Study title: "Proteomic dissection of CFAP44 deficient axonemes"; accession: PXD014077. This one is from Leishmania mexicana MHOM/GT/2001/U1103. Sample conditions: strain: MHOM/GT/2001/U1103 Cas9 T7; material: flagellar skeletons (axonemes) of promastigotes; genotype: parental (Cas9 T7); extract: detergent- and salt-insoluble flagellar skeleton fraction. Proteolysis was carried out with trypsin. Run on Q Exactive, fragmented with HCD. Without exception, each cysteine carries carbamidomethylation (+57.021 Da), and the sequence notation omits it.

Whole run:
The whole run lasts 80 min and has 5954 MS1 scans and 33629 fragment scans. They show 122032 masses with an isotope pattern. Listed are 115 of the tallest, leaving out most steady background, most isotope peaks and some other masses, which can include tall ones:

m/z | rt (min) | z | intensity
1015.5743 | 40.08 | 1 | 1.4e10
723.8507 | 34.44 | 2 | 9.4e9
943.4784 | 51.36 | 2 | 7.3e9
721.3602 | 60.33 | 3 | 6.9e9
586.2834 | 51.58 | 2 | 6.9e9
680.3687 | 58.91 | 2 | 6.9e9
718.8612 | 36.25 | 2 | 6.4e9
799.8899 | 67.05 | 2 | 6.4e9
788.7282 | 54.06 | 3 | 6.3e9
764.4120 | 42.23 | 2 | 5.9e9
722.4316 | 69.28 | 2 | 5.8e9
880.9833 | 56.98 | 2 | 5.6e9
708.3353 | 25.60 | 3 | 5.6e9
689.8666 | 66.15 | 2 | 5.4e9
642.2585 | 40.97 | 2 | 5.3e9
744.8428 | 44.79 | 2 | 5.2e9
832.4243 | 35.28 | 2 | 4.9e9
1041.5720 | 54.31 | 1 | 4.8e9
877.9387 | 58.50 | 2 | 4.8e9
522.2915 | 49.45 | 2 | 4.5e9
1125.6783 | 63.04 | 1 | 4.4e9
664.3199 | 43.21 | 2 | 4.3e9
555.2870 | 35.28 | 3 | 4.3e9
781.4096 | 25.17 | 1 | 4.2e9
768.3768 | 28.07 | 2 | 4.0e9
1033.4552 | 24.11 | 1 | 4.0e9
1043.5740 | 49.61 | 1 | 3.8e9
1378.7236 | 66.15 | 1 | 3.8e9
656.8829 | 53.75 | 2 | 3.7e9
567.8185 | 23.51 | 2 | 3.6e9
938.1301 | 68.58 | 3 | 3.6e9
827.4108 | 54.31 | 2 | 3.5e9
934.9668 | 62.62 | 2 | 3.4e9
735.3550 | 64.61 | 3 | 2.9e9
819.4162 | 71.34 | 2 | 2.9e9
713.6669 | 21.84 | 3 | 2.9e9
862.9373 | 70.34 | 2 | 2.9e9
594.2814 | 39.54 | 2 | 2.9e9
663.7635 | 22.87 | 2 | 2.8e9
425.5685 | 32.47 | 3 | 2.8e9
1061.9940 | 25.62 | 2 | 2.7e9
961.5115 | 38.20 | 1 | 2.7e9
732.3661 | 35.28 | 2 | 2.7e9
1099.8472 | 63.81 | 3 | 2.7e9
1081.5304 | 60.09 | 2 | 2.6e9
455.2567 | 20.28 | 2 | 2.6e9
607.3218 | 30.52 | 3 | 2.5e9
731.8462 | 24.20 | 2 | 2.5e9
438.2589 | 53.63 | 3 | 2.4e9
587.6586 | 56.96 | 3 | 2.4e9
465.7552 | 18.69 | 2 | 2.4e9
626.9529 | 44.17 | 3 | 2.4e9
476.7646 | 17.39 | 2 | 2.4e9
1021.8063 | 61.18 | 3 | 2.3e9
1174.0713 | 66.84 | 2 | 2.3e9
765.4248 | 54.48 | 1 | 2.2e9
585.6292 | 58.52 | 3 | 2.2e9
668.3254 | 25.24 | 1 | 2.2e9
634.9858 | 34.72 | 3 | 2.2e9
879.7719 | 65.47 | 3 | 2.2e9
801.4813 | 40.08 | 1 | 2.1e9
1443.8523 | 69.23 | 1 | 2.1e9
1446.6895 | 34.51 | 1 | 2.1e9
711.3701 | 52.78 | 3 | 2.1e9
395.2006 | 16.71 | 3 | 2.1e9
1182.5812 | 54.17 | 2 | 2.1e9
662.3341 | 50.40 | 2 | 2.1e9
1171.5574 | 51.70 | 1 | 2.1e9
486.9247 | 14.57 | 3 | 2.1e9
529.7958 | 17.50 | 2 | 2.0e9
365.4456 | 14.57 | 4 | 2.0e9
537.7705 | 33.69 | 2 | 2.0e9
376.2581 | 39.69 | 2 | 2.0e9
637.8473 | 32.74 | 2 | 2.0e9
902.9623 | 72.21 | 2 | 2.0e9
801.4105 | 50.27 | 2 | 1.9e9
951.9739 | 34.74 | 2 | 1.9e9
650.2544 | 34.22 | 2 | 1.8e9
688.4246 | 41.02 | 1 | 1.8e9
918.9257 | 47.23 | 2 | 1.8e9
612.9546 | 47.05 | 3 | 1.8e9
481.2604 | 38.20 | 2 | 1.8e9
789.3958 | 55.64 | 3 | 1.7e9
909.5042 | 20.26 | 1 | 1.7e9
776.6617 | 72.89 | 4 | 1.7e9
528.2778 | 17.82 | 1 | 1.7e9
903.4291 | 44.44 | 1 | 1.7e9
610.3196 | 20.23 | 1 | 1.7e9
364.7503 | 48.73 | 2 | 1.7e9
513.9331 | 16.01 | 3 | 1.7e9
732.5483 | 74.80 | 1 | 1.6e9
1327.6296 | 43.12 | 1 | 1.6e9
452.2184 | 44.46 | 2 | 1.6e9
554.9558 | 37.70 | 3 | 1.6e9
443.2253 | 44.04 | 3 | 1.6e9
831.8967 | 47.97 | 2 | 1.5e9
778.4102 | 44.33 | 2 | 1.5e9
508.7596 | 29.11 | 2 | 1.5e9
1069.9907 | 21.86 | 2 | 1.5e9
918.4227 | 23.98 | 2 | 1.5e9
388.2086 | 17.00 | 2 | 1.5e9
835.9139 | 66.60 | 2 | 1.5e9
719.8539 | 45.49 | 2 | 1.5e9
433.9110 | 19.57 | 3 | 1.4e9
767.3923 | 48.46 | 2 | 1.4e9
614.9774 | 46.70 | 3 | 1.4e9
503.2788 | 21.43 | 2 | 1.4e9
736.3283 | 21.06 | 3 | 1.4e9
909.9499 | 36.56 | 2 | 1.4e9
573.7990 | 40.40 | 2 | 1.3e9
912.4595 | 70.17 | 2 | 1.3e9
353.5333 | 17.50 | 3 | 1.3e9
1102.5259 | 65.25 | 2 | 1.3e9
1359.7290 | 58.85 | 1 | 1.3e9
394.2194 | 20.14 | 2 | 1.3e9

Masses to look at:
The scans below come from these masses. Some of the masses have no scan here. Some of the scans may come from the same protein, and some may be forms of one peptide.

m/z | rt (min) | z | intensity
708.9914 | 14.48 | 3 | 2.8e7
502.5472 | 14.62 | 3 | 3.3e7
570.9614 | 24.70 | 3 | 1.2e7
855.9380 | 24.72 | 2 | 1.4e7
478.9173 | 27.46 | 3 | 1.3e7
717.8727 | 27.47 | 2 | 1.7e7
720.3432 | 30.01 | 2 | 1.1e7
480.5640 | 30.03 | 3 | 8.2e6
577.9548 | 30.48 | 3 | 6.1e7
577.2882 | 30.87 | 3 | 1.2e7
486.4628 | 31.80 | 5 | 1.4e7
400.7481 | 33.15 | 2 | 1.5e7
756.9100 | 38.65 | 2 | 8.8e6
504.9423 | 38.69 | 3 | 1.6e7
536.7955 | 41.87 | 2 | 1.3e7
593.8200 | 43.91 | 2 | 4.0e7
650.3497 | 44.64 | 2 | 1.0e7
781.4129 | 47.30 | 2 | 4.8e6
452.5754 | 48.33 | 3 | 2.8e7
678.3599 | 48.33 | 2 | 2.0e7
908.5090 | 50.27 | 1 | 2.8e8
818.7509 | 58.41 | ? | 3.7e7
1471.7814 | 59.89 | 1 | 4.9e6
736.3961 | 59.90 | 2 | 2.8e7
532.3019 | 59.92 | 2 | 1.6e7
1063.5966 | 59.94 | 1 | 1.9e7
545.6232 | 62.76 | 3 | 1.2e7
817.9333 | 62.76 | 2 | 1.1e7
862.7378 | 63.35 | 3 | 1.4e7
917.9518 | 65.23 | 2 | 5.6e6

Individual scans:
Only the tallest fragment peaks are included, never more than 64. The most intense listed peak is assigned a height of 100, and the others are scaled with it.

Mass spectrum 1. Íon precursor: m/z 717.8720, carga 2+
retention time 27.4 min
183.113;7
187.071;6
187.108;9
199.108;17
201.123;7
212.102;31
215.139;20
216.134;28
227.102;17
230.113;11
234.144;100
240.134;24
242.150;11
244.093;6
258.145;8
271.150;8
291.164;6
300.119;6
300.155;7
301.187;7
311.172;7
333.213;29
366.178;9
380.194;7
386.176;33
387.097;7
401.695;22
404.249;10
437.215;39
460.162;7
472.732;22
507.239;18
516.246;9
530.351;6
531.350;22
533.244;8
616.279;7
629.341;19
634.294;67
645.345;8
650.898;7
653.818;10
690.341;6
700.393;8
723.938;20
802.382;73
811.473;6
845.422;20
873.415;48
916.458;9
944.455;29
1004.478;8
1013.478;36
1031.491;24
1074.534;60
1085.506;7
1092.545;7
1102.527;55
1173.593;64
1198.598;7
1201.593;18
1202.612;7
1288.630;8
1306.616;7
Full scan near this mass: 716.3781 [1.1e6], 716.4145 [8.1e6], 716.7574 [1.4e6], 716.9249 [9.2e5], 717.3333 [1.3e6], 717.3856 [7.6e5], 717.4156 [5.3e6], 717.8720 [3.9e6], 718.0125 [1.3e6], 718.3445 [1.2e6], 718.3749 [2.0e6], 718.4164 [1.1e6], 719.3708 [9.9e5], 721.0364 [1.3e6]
Peptide: RNDFTPAAASAVSK
Match probability: 0.99
Protein: Dynein heavy chain (LMXM_23_1310, E9AWF1)
Peak annotations:
187.108  VS internal
199.108  TP internal
212.102  AAS-H2O internal
216.134  y2-H2O
230.113  AAS internal
234.144  y2
240.134  PAA internal
258.145  SAV internal
271.150  b2
311.172  PAAA internal
333.213  y3
386.176  b3
401.695  b7²⁺
404.249  y4
437.215  b8²⁺
472.732  b9²⁺
507.239  b10-H2O²⁺
516.246  b10²⁺
533.244  b4
616.279  b5-H2O
634.294  b5
802.382  b7
845.422  a8
873.415  b8
916.458  a9
944.455  b9
1013.478  b10-H2O
1031.491  b10
1074.534  a11
1085.506  b11-NH3
1102.527  b11
1173.593  a12
1201.593  b12
1288.630  b13

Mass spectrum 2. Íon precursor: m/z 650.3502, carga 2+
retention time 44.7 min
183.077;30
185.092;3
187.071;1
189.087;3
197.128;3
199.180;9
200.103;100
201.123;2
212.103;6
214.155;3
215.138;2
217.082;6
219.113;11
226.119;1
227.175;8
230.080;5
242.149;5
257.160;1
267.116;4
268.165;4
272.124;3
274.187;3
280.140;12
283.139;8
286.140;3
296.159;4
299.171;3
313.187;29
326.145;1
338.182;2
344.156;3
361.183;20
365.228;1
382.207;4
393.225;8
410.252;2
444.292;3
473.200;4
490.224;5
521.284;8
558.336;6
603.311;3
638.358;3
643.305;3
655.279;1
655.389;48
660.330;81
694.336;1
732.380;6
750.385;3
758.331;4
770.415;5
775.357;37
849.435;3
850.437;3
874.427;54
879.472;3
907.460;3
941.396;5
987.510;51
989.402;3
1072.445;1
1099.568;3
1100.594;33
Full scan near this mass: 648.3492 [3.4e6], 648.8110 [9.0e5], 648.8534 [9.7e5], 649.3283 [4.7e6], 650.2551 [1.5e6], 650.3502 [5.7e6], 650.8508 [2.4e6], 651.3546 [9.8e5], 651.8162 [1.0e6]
Peptide: AQIIVDGLEGER
Match probability: 0.99
Protein: Dynein heavy chain (LMXM_23_1310, E9AWF1)
Peak annotations:
183.077  b2-NH3
187.071  EG internal
199.180  II-CO internal
200.103  b2
214.155  QI-CO internal
227.175  II internal
242.149  QI internal
272.124  VDG internal
286.140  DGL internal
296.159  b3-NH3
313.187  b3
344.156  y3-NH3
361.183  y3
473.200  y4-NH3
490.224  y4
603.311  y5
643.305  y6-NH3
660.330  y6
758.331  y7-NH3
775.357  y7
874.427  y8
987.510  y9
1100.594  y10

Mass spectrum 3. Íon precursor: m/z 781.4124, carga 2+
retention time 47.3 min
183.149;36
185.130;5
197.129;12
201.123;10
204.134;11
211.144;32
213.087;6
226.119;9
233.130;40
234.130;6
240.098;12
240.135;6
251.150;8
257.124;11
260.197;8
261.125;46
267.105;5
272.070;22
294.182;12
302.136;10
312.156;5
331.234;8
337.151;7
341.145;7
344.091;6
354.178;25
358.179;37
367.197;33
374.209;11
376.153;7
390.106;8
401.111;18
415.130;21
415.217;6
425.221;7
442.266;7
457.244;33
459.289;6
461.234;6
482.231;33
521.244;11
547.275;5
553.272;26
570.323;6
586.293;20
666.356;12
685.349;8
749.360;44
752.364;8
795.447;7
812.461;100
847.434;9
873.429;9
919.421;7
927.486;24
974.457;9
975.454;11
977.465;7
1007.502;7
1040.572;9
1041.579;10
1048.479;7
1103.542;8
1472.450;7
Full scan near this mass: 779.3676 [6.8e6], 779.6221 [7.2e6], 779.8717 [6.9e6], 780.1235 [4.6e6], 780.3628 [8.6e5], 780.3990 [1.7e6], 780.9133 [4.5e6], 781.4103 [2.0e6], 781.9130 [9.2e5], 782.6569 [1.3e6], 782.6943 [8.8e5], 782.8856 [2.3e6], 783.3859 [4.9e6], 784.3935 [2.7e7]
Peptide: YPLM[Oxidation]IDPQQQAIK at M+1
Match probability: 0.99
Protein: Dynein heavy chain (LMXM_23_1310, E9AWF1)
Peak annotations:
233.130  a2
260.197  y2
261.125  b2
331.234  y3
341.145  DPQ internal
354.178  PQQ internal
358.179  PLM[Oxidation] internal
374.209  b3
376.153  M[Oxidation]ID internal
442.266  y4-NH3
457.244  b4-CH4SO
459.289  y4
521.244  b4
553.272  PQQQA internal
570.323  y5-NH3
586.293  PLM[Oxidation]ID internal
666.356  PQQQAI internal
749.360  b6
795.447  y7-NH3
812.461  y7
927.486  y8
974.457  b8
975.454  b8 isotope
1040.572  y9
1041.579  y9 isotope

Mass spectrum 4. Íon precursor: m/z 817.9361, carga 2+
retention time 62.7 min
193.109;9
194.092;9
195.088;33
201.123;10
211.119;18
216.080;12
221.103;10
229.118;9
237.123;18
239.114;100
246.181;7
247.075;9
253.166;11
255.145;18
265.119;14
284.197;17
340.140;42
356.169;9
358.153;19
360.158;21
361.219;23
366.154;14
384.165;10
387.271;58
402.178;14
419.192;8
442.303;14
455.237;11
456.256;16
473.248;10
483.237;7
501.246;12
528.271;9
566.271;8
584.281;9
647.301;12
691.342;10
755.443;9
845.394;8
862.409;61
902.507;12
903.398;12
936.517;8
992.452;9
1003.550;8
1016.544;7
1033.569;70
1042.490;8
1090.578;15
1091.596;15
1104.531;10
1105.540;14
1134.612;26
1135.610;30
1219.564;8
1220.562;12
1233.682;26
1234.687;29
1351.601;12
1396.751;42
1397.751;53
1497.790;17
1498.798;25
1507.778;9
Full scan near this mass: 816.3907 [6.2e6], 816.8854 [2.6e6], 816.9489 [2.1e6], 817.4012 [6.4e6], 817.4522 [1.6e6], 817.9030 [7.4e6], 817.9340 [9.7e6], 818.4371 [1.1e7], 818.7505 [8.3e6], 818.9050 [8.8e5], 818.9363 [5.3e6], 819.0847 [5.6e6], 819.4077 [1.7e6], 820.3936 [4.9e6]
Peptide: HTYVTPSSFIDLVR
Match probability: 0.90
Protein: Dynein heavy chain (LMXM_23_1310, E9AWF1)
Peak annotations:
211.119  a2
221.103  b2-H2O
239.114  b2
384.165  b3-H2O
387.271  y3
402.178  b3
419.192  PSSF internal
473.248  a4
483.237  b4-H2O
501.246  b4
584.281  b5-H2O
647.301  PSSFID internal
936.517  y8
1016.544  y9-NH3
1033.569  y9
1134.612  y10
1135.610  y10 isotope
1233.682  y11
1234.687  y11 isotope
1396.751  y12
1397.751  y12 isotope
1497.790  y13
1498.798  y13 isotope

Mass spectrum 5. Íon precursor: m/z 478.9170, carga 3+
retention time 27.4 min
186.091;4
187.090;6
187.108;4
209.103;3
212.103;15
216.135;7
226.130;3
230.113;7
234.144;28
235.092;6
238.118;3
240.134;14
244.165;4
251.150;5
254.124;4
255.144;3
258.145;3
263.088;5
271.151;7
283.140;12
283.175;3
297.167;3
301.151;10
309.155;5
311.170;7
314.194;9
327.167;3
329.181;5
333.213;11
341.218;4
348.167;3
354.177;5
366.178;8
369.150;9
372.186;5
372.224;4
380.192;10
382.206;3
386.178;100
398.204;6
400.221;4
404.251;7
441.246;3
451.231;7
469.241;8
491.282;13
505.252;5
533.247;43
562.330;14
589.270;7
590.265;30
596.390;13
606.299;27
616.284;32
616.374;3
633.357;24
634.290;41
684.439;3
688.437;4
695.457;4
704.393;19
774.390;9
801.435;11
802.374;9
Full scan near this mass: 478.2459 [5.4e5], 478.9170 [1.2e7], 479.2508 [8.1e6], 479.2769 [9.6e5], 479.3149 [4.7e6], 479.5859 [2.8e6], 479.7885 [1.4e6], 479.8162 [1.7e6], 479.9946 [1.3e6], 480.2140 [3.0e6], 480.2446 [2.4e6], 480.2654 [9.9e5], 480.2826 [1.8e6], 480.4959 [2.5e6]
Same neutral mass as scan 1, in a different charge state and at about the same time. Shared peaks include scan 1's b2, b3, b4, b5, b7, y2, y3 and y4.
Peptide: RNDFTPAAASAVSK
Match probability: 0.99
Protein: Dynein heavy chain (LMXM_23_1310, E9AWF1)
Peak annotations:
187.108  VS internal
212.103  AAS-H2O internal
216.135  y2-H2O
230.113  AAS internal
234.144  y2
240.134  PAA internal
254.124  b2-NH3
258.145  SAV internal
271.151  b2
301.151  AAAS internal
311.170  PAAA internal
329.181  ASAV internal
333.213  y3
366.178  b6²⁺
369.150  b3-NH3
386.178  b3
398.204  PAAAS internal
404.251  y4
469.241  PAAASA internal
491.282  y5
505.252  a4
533.247  b4
606.299  a5
616.284  b5-H2O
633.357  y7
634.290  b5
704.393  y8
774.390  a7
802.374  b7

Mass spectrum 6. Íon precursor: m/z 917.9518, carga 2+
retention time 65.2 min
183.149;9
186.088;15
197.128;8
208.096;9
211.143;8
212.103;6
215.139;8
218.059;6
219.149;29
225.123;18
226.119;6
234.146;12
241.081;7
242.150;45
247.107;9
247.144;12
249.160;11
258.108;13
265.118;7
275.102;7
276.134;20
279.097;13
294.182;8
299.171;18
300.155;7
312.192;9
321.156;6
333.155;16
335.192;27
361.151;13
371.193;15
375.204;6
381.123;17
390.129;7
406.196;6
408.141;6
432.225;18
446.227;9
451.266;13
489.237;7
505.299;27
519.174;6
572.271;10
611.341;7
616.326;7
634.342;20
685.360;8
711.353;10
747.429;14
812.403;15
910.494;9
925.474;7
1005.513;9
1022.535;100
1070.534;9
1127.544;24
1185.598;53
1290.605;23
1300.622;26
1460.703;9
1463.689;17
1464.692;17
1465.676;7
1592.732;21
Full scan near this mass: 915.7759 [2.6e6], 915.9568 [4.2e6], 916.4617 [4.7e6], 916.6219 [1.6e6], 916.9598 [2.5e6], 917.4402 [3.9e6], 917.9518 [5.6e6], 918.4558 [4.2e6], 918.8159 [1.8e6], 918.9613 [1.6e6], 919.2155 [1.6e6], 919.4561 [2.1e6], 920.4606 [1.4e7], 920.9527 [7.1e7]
Peptide: VFQGIYGCYLEGITSK
Match probability: 0.90
Protein: Dynein heavy chain (LMXM_23_1310, E9AWF1)
Peak annotations:
219.149  a2
234.146  y2
247.144  b2
299.171  QGI internal
300.155  LEG internal
333.155  FQG internal
335.192  y3
375.204  b3
381.123  YGC internal
406.196  YLE internal
432.225  b4
505.299  y5
616.326  y6-H2O
634.342  y6
747.429  y7
910.494  y8
1127.544  y10
1290.605  y11
1460.703  y13

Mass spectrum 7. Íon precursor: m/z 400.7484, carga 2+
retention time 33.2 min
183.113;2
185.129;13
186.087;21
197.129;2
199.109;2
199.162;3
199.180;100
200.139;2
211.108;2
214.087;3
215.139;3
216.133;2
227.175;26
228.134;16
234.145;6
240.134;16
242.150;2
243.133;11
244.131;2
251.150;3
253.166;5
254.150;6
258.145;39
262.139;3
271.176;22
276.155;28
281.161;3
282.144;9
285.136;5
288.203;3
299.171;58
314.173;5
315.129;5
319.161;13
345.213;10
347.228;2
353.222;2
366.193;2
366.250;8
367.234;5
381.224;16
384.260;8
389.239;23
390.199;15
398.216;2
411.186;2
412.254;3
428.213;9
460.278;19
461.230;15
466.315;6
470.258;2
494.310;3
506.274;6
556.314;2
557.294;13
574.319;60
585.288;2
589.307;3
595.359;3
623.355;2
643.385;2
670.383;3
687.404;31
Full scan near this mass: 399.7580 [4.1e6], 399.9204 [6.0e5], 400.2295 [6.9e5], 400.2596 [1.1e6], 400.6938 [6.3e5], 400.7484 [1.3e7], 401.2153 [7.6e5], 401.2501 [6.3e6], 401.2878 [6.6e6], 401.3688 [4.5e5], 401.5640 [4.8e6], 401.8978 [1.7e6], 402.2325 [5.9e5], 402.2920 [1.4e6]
Peptide: LLNALEK
Match probability: 0.98
Protein: Dynein heavy chain (LMXM_23_1310, E9AWF1)
Peak annotations:
185.129  AL internal
186.087  NA internal
199.180  a2
200.139  LN-CO internal
215.139  LE-CO internal
227.175  b2
228.134  LN internal
243.133  LE internal
258.145  y2-H2O
276.155  y2
299.171  LNA internal
314.173  ALE internal
384.260  a4
389.239  y3
412.254  b4
428.213  NALE internal
460.278  y4
556.314  y5-H2O
557.294  y5-NH3
574.319  y5
670.383  y6-NH3
687.404  y6

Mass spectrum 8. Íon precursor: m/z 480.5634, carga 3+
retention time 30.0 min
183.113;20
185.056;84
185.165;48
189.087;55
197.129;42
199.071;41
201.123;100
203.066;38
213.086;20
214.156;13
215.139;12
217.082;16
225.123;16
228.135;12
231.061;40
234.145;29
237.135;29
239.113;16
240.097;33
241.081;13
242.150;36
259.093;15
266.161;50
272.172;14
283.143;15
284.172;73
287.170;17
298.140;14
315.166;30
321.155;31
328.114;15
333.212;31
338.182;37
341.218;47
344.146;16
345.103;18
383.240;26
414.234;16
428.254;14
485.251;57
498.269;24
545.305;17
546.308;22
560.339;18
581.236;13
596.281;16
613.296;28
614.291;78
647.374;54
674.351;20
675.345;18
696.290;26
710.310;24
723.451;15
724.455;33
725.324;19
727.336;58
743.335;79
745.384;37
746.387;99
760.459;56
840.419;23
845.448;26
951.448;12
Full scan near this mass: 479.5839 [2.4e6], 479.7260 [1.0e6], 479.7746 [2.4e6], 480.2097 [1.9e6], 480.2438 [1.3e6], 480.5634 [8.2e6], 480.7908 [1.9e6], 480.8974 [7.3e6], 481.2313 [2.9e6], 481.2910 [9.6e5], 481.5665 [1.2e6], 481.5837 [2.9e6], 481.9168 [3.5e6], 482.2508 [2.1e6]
Peptide: DDLQQINDDVHK
Match probability: 0.99
Protein: Dynein heavy chain (LMXM_23_1310, E9AWF1)
Peak annotations:
203.066  a2
231.061  b2
266.161  y2-H2O
284.172  y2
298.140  y5-H2O²⁺
344.146  b3
383.240  y3
498.269  y4
613.296  y5
710.310  y6-NH3
727.336  y6
840.419  y7
951.448  y8-NH3
Probable second peptide in the scan: TVISAGVVSK, 2+, precursor 480.79. Ions: b2 201.123, y2 234.145, y3 333.212, y6 560.339, y7 647.374, y8 760.459

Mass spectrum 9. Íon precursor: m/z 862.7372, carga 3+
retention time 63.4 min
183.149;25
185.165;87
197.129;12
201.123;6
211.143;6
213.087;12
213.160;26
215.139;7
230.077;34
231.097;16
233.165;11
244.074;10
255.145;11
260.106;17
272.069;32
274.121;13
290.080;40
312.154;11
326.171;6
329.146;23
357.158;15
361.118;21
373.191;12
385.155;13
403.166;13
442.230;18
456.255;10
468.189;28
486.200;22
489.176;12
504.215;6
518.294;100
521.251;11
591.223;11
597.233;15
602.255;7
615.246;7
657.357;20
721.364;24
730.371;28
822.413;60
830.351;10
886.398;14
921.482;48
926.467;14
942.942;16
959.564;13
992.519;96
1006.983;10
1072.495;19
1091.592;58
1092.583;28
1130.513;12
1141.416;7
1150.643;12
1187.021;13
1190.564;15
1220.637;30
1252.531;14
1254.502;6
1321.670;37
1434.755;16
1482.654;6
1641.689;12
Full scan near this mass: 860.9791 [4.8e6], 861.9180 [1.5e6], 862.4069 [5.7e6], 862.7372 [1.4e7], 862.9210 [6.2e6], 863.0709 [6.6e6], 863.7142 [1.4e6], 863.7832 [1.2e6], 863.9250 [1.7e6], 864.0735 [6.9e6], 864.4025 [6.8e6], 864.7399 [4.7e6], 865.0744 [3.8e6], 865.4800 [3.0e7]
Peptide: LVNDMQLLCCMTYGRPDITER at M+1
Match probability: 0.90
Protein: Dynein heavy chain (LMXM_23_1310, E9AWF1)
Peak annotations:
185.165  a2
213.160  b2
326.171  PDI internal
329.146  VND internal
361.118  NDM internal
373.191  MQL internal
442.230  b4
489.176  NDMQ internal
518.294  y4
730.371  y6
886.398  y14²⁺
926.467  y8-NH3
942.942  y15²⁺
1006.983  y16²⁺
1072.495  y17²⁺
1187.021  y19²⁺
1641.689  y13-NH3

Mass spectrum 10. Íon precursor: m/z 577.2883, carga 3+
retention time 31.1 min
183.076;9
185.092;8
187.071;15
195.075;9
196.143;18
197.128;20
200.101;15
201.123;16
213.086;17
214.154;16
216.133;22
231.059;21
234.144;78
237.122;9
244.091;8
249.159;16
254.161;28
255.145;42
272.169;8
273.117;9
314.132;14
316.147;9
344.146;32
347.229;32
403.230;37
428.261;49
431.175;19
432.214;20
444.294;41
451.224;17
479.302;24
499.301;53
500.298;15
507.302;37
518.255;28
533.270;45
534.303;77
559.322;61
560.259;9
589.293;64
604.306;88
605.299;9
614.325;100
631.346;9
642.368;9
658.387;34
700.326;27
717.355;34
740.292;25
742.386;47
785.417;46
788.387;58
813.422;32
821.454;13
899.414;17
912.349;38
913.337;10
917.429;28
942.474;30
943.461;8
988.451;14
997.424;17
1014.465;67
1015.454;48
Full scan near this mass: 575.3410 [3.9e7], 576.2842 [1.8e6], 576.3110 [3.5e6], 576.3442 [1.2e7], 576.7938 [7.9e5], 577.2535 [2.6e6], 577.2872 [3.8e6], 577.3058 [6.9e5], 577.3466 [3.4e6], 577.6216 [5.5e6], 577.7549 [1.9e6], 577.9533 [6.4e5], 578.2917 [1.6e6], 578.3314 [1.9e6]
Peptide: RSALADQAEAQADLDR
Match probability: 0.99
Protein: Dynein heavy chain (LMXM_23_1310, E9AWF1)
Peak annotations:
273.117  y2-NH3
344.146  DLD internal
403.230  y3
428.261  b4
499.301  b5
518.255  y4
589.293  y5
614.325  b6
700.326  y6-NH3
717.355  y6
742.386  b7
788.387  y7
813.422  b8
899.414  y8-H2O
917.429  y8
942.474  b9
988.451  y9

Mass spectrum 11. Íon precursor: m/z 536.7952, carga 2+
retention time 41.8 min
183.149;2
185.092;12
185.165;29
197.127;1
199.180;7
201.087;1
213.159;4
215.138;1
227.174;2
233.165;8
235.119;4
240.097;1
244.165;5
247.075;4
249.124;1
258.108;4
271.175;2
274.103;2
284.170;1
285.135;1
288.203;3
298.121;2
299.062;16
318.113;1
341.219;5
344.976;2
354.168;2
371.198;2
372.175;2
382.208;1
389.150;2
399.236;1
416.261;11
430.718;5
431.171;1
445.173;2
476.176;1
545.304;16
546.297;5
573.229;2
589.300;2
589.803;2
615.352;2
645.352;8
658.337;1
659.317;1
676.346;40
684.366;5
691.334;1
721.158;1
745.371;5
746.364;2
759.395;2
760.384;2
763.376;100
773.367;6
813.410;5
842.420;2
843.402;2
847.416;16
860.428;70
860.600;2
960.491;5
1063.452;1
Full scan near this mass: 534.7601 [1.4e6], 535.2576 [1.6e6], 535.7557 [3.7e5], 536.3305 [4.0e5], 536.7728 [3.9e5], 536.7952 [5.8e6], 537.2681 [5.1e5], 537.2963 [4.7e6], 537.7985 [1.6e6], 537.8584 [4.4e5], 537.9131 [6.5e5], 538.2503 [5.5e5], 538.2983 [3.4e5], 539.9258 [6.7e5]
Peptide: LVPSMEQLR
Match probability: 0.99
Protein: Dynein heavy chain (LMXM_23_1310, E9AWF1)
Peak annotations:
185.092  PS internal
185.165  a2
197.127  VP internal
213.159  b2
240.097  EQ-H2O internal
258.108  EQ internal
271.175  y2-NH3
288.203  y2
389.150  MEQ internal
399.236  y3-NH3
416.261  y3
430.718  y7²⁺
445.173  PSME internal
545.304  y4
658.337  y5-H2O
659.317  y5-NH3
676.346  y5
745.371  y6-H2O
763.376  y6
842.420  y7-H2O
843.402  y7-NH3
860.428  y7

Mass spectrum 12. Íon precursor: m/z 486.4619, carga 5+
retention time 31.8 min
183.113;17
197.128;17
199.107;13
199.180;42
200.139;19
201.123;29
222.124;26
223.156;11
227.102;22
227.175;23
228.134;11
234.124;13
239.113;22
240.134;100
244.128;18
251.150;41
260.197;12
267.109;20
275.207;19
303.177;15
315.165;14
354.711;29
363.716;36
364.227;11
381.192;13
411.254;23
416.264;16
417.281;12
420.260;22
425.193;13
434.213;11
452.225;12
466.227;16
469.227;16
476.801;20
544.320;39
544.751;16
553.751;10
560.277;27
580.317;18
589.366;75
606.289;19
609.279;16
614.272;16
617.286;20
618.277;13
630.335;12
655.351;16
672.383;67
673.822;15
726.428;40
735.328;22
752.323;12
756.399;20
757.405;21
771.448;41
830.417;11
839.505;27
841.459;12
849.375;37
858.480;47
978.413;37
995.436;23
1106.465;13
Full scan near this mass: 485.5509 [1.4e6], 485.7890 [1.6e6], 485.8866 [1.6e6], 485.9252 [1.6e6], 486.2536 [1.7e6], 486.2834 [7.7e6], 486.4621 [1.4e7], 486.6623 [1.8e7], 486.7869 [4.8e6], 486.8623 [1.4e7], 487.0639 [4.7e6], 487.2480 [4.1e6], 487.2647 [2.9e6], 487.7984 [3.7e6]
Peptide: EKPELEHENEQLILHTAAAKK
Match probability: 0.90
Protein: Dynein heavy chain (LMXM_23_1310, E9AWF1)
Peak annotations:
197.128  y6³⁺
240.134  b2-H2O
244.128  TAA internal
275.207  y2
315.165  TAAA internal
354.711  y7-H2O²⁺
363.716  y7²⁺
411.254  y8-H2O²⁺
417.281  y4
420.260  y8²⁺
466.227  b4-H2O
469.227  PELE internal
476.801  y9²⁺
544.751  b9-H2O²⁺
553.751  b9²⁺
589.366  y6
606.289  PELEH internal
609.279  b10-H2O²⁺
618.277  b10²⁺
726.428  y7
735.328  PELEHE internal
839.505  y8

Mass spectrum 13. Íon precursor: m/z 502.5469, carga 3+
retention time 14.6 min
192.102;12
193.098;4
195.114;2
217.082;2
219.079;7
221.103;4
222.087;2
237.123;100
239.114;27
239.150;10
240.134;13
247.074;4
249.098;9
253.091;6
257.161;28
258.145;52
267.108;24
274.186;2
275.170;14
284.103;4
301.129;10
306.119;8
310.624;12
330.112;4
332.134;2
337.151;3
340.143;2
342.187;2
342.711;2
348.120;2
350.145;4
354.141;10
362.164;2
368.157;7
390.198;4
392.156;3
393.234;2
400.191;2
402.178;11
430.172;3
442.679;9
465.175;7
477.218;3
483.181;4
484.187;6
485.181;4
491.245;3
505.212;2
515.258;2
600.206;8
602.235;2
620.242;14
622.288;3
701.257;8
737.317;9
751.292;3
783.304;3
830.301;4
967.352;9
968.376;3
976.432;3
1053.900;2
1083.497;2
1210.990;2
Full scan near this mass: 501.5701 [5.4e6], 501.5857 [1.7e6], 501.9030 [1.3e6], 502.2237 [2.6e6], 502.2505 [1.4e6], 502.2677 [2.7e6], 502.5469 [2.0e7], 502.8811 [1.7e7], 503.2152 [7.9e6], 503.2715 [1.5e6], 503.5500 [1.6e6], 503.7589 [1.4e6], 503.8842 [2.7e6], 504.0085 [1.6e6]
Peptide: TYHETHDMTDQK
Match probability: 0.80
Competing matches: THYETHDMTDQK (confidence 0.10)
Protein: Dynein heavy chain (LMXM_23_1310, E9AWF1), if the peptide is right
Peak annotations, taking the likeliest candidate:
237.123  a2
257.161  y2-H2O
258.145  y2-NH3
275.170  y2
330.112  DMT-H2O internal
348.120  DMT internal
350.145  HET-H2O internal
354.141  THD internal
368.157  HET internal
390.198  y3
402.178  b3
430.172  YHE internal
442.679  b7²⁺
483.181  ETHD internal
485.181  THDM internal
491.245  y4
505.212  HETH internal
622.288  y5
737.317  y6

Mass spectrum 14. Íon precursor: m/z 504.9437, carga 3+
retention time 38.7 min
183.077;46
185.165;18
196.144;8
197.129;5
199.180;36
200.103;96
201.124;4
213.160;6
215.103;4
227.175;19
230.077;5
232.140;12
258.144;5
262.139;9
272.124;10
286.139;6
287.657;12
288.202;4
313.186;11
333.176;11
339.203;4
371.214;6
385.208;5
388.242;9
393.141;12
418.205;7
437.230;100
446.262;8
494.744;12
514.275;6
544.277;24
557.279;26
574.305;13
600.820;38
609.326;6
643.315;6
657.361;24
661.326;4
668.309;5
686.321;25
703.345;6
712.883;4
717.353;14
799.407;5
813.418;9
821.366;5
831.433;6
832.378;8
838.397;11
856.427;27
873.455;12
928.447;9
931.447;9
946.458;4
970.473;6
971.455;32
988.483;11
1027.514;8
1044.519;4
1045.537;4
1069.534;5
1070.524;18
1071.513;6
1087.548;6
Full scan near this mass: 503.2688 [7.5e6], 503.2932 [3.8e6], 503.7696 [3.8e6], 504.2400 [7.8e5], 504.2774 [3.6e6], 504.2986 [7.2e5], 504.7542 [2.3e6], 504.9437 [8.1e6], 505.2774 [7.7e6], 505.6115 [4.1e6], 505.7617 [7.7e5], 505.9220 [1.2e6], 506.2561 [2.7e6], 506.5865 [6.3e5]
Compared with scan 2, the neutral mass is about 213.12 Da heavier. The peaks in common include that scan's b2 and b3. Moved by the same mass: scan 2's y3 to 574.305 (y5 here), y4 to 703.345 (y6 here), y6 to 873.455 (y8 here), y7 to 988.483 (y9 here), y8 to 1087.548 (y10 here).
Peptide: AQIIVDGLEGERGR
Match probability: 0.99
Protein: Dynein heavy chain (LMXM_23_1310, E9AWF1)
Peak annotations:
183.077  b2-NH3
185.165  IV-CO internal
199.180  II-CO internal
200.103  b2
213.160  IV internal
215.103  VD internal
227.175  II internal
232.140  y2
272.124  VDG internal
286.139  DGL internal
287.657  y5²⁺
313.186  b3
371.214  y3-NH3
385.208  IVDG internal
388.242  y3
437.230  y8²⁺
494.744  y9²⁺
544.277  y10²⁺
557.279  y5-NH3
574.305  y5
600.820  y11²⁺
657.361  y12²⁺
686.321  y6-NH3
703.345  y6
712.883  y13-NH3²⁺
799.407  y7-NH3
856.427  y8-NH3
873.455  y8
970.473  y9-H2O
971.455  y9-NH3
988.483  y9
1069.534  y10-H2O
1070.524  y10-NH3
1087.548  y10

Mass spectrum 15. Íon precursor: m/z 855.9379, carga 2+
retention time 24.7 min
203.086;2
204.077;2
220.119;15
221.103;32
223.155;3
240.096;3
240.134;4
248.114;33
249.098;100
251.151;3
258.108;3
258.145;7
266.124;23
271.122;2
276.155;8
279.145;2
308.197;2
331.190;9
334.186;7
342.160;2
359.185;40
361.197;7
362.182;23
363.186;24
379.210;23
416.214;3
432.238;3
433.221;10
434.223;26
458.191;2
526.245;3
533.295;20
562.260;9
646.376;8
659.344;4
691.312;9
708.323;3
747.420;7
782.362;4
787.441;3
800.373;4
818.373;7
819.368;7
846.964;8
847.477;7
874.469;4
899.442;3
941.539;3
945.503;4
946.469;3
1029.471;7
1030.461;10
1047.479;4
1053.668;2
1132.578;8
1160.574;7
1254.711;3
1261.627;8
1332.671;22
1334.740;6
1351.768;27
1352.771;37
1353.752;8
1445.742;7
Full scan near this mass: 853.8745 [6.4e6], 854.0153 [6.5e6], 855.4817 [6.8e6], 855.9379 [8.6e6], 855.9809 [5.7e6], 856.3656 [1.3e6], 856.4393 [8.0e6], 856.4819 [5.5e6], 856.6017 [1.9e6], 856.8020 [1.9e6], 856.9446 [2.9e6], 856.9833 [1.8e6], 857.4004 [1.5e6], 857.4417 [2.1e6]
Peptide: QHIAEEQQTLVASEK
Match probability: 0.99
Protein: Dynein heavy chain (LMXM_23_1310, E9AWF1)
Peak annotations:
223.155  HI-CO internal
240.096  EQ-H2O internal
248.114  b2-H2O
249.098  b2-NH3
251.151  HI internal
258.108  EQ internal
258.145  y2-H2O
266.124  b2
276.155  y2
361.197  b3-H2O
362.182  b3-NH3
363.186  y3
379.210  b3
416.214  y4-H2O
432.238  b4-H2O
433.221  b4-NH3
434.223  y4
533.295  y5
562.260  b5-NH3
646.376  y6
691.312  b6-NH3
708.323  b6
747.420  y7
818.373  b7-H2O
819.368  b7-NH3
1047.479  b9-H2O
1132.578  y10
1160.574  b10-H2O
1261.627  y11
1332.671  y12
1445.742  y13

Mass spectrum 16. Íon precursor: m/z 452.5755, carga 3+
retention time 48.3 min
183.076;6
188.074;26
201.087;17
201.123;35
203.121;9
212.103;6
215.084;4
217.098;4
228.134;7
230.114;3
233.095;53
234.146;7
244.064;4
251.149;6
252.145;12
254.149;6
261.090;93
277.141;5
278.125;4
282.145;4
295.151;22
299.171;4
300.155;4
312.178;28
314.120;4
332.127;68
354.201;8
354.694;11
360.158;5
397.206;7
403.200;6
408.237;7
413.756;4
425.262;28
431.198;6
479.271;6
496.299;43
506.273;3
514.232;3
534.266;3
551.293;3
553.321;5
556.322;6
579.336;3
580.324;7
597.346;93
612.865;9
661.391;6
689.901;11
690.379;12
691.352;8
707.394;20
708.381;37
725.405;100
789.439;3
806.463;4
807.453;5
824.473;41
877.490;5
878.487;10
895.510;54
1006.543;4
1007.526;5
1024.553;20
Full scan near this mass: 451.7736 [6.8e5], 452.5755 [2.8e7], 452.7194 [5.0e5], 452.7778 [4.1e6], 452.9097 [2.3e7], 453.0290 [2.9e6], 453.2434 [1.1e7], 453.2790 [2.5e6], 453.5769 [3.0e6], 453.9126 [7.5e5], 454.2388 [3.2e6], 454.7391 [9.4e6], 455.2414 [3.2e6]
Peptide: TVMEAVQTALHR
Match probability: 0.99
Protein: Dynein heavy chain (LMXM_23_1310, E9AWF1)
Peak annotations:
183.076  EA-H2O internal
201.087  EA internal
201.123  b2
212.103  QT-H2O internal
228.134  VQ internal
230.114  QT internal
233.095  ME-CO internal
251.149  LH internal
261.090  ME internal
282.145  EAV-H2O internal
295.151  y2-NH3
299.171  AVQ internal
300.155  EAV internal
312.178  y2
332.127  MEA internal
354.201  y6-H2O²⁺
354.694  y6-NH3²⁺
360.158  VME internal
408.237  y3-NH3
425.262  y3
431.198  VMEA internal
479.271  y4-NH3
496.299  y4
514.232  b5-H2O
579.336  y5-H2O
580.324  y5-NH3
597.346  y5
707.394  y6-H2O
708.381  y6-NH3
725.405  y6
806.463  y7-H2O
807.453  y7-NH3
824.473  y7
878.487  y8-NH3
895.510  y8
1006.543  y9-H2O
1007.526  y9-NH3
1024.553  y9

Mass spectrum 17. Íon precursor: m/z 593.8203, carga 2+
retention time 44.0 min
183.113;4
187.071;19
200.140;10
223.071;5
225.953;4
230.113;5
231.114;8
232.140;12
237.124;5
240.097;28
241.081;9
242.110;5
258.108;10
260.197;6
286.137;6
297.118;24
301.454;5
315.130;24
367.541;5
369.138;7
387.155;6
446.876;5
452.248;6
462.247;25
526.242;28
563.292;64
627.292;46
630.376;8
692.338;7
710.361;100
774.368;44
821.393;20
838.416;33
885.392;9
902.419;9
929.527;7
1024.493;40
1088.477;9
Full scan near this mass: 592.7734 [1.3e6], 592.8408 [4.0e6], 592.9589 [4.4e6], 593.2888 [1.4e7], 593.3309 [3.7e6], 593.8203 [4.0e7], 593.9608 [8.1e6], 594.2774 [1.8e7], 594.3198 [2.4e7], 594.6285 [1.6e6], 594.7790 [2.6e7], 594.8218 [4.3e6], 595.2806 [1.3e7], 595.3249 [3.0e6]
Peptide: EQGLEEQLLK
Match probability: 0.70
Protein: Dynein heavy chain (LMXM_23_1310, E9AWF1), if the peptide is right
Peak annotations:
230.113  a2
240.097  b2-H2O
241.081  b2-NH3
258.108  b2
260.197  y2
297.118  b3-H2O
315.130  b3
630.376  y5
929.527  y8
Probable second peptide in the scan: VGEQFTGM[Oxidation]FR, 2+, precursor 594.28. Ions: b3 286.137, y4 526.242, y5 627.292, y7 902.419, y9 1088.477

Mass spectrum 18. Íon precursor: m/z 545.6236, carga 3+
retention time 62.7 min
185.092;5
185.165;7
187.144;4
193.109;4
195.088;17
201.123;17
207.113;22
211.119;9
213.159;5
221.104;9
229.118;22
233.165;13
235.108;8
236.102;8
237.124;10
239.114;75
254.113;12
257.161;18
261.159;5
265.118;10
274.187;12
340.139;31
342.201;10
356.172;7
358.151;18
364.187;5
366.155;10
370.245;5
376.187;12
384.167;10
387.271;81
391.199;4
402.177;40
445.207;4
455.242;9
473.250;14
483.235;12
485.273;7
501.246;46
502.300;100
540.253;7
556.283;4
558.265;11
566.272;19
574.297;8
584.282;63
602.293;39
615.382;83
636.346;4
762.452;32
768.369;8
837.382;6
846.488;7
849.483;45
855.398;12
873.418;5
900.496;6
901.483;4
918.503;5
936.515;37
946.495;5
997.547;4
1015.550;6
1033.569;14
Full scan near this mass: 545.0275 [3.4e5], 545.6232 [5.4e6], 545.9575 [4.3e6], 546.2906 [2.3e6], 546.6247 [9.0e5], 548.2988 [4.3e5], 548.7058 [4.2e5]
Same neutral mass as scan 4, at another charge and at about the same time. Shared peaks include that scan's b2, b3, b4, y3, y8 and y9.
Peptide: HTYVTPSSFIDLVR
Match probability: 0.99
Protein: Dynein heavy chain (LMXM_23_1310, E9AWF1)
Peak annotations:
185.092  PS internal
185.165  LV-CO internal
201.123  VT internal
207.113  SF-CO internal
211.119  a2
213.159  LV internal
221.104  b2-H2O
229.118  ID internal
233.165  FI-CO internal
235.108  SF internal
237.124  TY-CO internal
239.114  b2
257.161  y2-NH3
261.159  FI internal
265.118  TY internal
274.187  y2
342.201  IDL internal
364.187  TYV internal
370.245  y3-NH3
376.187  FID internal
384.167  b3-H2O
387.271  y3
402.177  b3
473.250  a4
483.235  b4-H2O
485.273  y4-NH3
501.246  b4
502.300  y4
574.297  a5
584.282  b5-H2O
602.293  b5
615.382  y5
762.452  y6
768.369  b7-H2O
849.483  y7
855.398  b8-H2O
873.418  b8
918.503  y8-H2O
936.515  y8
1015.550  y9-H2O
1033.569  y9

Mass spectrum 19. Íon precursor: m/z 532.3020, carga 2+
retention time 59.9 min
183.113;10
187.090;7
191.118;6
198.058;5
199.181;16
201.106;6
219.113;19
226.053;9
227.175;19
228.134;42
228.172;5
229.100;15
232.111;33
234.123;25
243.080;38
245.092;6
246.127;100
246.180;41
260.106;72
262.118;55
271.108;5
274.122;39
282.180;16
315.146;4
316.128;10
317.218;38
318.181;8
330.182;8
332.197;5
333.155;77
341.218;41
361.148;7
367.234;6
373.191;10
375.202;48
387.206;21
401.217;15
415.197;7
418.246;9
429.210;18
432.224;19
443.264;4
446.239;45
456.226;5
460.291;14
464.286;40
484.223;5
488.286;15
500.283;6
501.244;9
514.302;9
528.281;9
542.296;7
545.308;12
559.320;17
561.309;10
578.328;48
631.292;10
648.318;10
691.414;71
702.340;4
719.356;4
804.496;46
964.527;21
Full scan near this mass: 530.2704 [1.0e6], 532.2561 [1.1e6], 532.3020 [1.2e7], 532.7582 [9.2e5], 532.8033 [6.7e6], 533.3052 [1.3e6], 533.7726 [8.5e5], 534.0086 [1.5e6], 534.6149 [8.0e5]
Peptide: VCLLNFAVK
Match probability: 0.99
Protein: Dynein heavy chain (LMXM_23_1310, E9AWF1)
Peak annotations:
228.172  y2-H2O
232.111  a2
246.180  y2
260.106  b2
317.218  y3
318.181  FAV internal
333.155  NFA internal
341.218  LLN internal
373.191  b3
375.202  LNF internal
387.206  CLL internal
432.224  NFAV internal
446.239  LNFA internal
464.286  y4
488.286  LLNF internal
578.328  y5
691.414  y6
804.496  y7
964.527  y8

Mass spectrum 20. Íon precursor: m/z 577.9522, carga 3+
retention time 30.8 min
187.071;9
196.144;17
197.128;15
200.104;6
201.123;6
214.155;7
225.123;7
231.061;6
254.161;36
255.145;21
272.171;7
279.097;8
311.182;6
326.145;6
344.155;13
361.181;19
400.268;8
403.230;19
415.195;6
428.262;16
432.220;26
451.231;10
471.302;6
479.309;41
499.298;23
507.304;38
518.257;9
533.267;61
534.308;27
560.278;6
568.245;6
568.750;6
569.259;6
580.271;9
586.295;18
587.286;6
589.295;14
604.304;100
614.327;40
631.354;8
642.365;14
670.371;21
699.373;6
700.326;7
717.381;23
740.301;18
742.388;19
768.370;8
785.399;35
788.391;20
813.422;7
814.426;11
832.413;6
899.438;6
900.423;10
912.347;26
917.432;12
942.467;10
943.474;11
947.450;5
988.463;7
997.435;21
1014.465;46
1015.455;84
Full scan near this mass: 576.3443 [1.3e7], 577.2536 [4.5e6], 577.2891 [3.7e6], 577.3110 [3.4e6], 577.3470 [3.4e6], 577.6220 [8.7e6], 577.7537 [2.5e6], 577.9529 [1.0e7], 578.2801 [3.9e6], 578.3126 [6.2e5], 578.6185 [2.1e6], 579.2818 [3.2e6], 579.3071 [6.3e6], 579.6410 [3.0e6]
Peptide: RSALADQAEAQADLDR at M+2
Match probability: 0.90
Protein: Dynein heavy chain (LMXM_23_1310, E9AWF1)
Peak annotations:
400.268  a4
403.230  y3
428.262  b4
471.302  a5
499.298  b5
518.257  y4
589.295  y5
614.327  b6
700.326  y6-NH3
742.388  b7
788.391  y7
813.422  b8
814.426  b8 isotope
917.432  y8
942.467  b9
943.474  b9 isotope
988.463  y9

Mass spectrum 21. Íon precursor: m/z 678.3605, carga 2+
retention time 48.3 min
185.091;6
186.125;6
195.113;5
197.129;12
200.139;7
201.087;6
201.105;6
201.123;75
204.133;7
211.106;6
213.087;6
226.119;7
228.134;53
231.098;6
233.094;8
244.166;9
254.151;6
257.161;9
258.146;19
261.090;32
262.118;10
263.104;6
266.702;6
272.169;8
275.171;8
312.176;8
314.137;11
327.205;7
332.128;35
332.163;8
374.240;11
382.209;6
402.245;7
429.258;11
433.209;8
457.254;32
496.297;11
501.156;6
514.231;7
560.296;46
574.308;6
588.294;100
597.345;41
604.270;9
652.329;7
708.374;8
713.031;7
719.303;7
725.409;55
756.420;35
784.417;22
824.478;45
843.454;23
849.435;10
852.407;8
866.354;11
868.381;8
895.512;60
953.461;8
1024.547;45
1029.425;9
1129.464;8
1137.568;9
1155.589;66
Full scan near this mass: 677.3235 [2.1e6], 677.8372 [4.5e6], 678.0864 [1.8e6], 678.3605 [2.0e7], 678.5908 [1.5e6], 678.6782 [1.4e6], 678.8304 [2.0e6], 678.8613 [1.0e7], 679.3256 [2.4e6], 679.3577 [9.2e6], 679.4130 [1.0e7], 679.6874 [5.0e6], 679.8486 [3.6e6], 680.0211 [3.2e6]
Same neutral mass as scan 16, at another charge and at about the same time. Shared peaks include that scan's b2, y2, y4, y5, y6, y7, y8 and y9.
Peptide: TVMEAVQTALHR
Match probability: 0.99
Protein: Dynein heavy chain (LMXM_23_1310, E9AWF1)
Peak annotations:
201.123  b2
312.176  y2
332.128  MEA internal
332.163  b3
496.297  y4
514.231  b5-H2O
597.345  y5
708.374  y6-NH3
725.409  y6
824.478  y7
895.512  y8
1024.547  y9
1137.568  y10-H2O
1155.589  y10

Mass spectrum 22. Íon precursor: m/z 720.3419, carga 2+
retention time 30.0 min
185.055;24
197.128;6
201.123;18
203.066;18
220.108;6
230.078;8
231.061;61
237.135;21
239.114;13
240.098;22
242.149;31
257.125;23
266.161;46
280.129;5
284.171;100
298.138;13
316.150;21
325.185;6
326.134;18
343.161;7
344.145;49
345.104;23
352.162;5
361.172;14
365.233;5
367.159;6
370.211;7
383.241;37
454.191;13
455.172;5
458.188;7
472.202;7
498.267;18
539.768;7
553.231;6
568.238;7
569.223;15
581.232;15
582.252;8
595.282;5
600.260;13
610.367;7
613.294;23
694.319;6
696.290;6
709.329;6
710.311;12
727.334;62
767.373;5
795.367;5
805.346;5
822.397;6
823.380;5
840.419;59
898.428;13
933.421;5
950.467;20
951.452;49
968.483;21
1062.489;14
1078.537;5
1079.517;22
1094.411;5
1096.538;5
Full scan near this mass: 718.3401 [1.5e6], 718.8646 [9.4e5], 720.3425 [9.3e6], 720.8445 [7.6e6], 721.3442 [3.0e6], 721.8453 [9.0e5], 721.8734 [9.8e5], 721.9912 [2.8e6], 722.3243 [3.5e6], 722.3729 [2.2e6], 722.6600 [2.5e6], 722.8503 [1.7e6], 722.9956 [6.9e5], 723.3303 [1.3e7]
The same neutral mass as scan 8, at another charge and at about the same time. Shared peaks include that scan's b2, b3, y2, y3, y4, y5, y6 and y7.
Peptide: DDLQQINDDVHK
Match probability: 0.99
Protein: Dynein heavy chain (LMXM_23_1310, E9AWF1)
Peak annotations:
203.066  a2
230.078  ND internal
231.061  b2
237.135  VH internal
242.149  LQ internal
257.125  QQ internal
266.161  y2-H2O
284.171  y2
316.150  a3
326.134  b3-H2O
343.161  IND internal
344.145  b3
345.104  NDD internal
352.162  DVH internal
370.211  LQQ internal
383.241  y3
454.191  b4-H2O
455.172  b4-NH3
458.188  INDD internal
472.202  b4
498.267  y4
539.768  y9-H2O²⁺
582.252  b5-H2O
595.282  y5-H2O
600.260  b5
613.294  y5
709.329  y6-H2O
710.311  y6-NH3
727.334  y6
840.419  y7
950.467  y8-H2O
951.452  y8-NH3
968.483  y8
1079.517  y9-NH3
1096.538  y9

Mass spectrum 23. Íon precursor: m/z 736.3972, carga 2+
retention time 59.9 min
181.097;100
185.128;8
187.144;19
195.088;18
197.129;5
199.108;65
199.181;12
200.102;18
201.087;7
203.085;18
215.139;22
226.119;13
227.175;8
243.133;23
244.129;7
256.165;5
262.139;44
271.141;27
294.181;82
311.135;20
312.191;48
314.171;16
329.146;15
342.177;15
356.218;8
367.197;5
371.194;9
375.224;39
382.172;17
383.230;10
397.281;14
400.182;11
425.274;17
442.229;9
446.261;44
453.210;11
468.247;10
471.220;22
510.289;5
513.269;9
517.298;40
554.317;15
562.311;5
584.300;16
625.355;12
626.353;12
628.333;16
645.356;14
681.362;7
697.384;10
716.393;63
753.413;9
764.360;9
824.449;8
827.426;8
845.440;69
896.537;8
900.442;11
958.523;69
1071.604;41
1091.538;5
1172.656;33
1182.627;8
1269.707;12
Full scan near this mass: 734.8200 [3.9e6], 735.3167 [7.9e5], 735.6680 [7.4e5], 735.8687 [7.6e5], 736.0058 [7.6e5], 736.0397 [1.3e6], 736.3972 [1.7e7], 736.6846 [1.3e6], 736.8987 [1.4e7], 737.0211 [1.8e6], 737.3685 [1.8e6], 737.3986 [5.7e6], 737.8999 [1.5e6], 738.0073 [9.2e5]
Peptide: AMPTLLEAQAALDK
Match probability: 0.99
Protein: Dynein heavy chain (LMXM_23_1310, E9AWF1)
Peak annotations:
203.085  b2
244.129  y2-H2O
256.165  AAL internal
262.139  y2
271.141  AQA internal
294.181  PTL-H2O internal
311.135  EAQ-H2O internal
312.191  PTL internal
314.171  LEA internal
329.146  EAQ internal
342.177  AQAA internal
356.218  LLE internal
371.194  AALD internal
375.224  y3
400.182  EAQA internal
425.274  PTLL internal
442.229  LEAQ internal
446.261  y4
517.298  y5
554.317  PTLLE internal
625.355  PTLLEA internal
626.353  y12-H2O²⁺
628.333  y6-NH3
645.356  y6
716.393  y7
827.426  b8
845.440  y8
958.523  y9
1071.604  y10
1172.656  y11
1269.707  y12

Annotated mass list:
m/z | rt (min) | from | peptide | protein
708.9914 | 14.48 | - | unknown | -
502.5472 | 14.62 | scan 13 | TYHETHDMTDQK (uncertain) | Dynein heavy chain (E9AWF1), if the peptide is right
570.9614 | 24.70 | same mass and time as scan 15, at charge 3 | QHIAEEQQTLVASEK | Dynein heavy chain (E9AWF1)
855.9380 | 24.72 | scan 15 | QHIAEEQQTLVASEK | Dynein heavy chain (E9AWF1)
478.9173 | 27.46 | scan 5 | RNDFTPAAASAVSK | Dynein heavy chain (E9AWF1)
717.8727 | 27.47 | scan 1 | RNDFTPAAASAVSK | Dynein heavy chain (E9AWF1)
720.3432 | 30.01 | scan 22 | DDLQQINDDVHK | Dynein heavy chain (E9AWF1)
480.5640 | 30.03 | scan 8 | DDLQQINDDVHK | Dynein heavy chain (E9AWF1)
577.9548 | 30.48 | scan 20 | RSALADQAEAQADLDR at M+2 | Dynein heavy chain (E9AWF1)
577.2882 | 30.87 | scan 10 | RSALADQAEAQADLDR | Dynein heavy chain (E9AWF1)
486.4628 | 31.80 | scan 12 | EKPELEHENEQLILHTAAAKK | Dynein heavy chain (E9AWF1)
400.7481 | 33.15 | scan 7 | LLNALEK | Dynein heavy chain (E9AWF1)
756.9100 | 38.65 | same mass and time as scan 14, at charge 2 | AQIIVDGLEGERGR | Dynein heavy chain (E9AWF1)
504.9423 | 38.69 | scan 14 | AQIIVDGLEGERGR | Dynein heavy chain (E9AWF1)
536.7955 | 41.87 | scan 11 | LVPSMEQLR | Dynein heavy chain (E9AWF1)
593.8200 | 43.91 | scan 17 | EQGLEEQLLK (uncertain) | Dynein heavy chain (E9AWF1), if the peptide is right
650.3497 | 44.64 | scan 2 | AQIIVDGLEGER | Dynein heavy chain (E9AWF1)
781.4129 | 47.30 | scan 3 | YPLM[Oxidation]IDPQQQAIK at M+1 | Dynein heavy chain (E9AWF1)
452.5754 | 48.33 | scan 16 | TVMEAVQTALHR | Dynein heavy chain (E9AWF1)
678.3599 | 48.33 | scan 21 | TVMEAVQTALHR | Dynein heavy chain (E9AWF1)
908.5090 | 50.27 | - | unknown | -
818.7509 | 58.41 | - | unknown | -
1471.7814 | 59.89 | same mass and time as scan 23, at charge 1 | AMPTLLEAQAALDK | Dynein heavy chain (E9AWF1)
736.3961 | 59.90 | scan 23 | AMPTLLEAQAALDK | Dynein heavy chain (E9AWF1)
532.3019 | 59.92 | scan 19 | VCLLNFAVK | Dynein heavy chain (E9AWF1)
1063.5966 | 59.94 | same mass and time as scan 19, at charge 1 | VCLLNFAVK | Dynein heavy chain (E9AWF1)
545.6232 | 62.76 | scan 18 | HTYVTPSSFIDLVR | Dynein heavy chain (E9AWF1)
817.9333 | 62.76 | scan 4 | HTYVTPSSFIDLVR | Dynein heavy chain (E9AWF1)
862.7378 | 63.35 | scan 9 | LVNDMQLLCCMTYGRPDITER at M+1 | Dynein heavy chain (E9AWF1)
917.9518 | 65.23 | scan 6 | VFQGIYGCYLEGITSK | Dynein heavy chain (E9AWF1)

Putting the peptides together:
- Scans 1, 2, 3, 4, 5, 6, 7, 8, 9, 10, 11, 12, 14, 15, 16, 18, 19, 20, 21, 22 and 23: 16 peptides of Dynein heavy chain (LMXM_23_1310, E9AWF1). These scans cover residues 2815-2835, 2912-2927, 3011-3019, 3155-3166, 3282-3295, 3361-3375, 3383-3412, 3433-3444, 3478-3484, 3488-3501, 3589-3602, 3700-3712, 3811-3819 and 3835-3855 of its 4757 residues. Scans 13 and 17 may belong here too.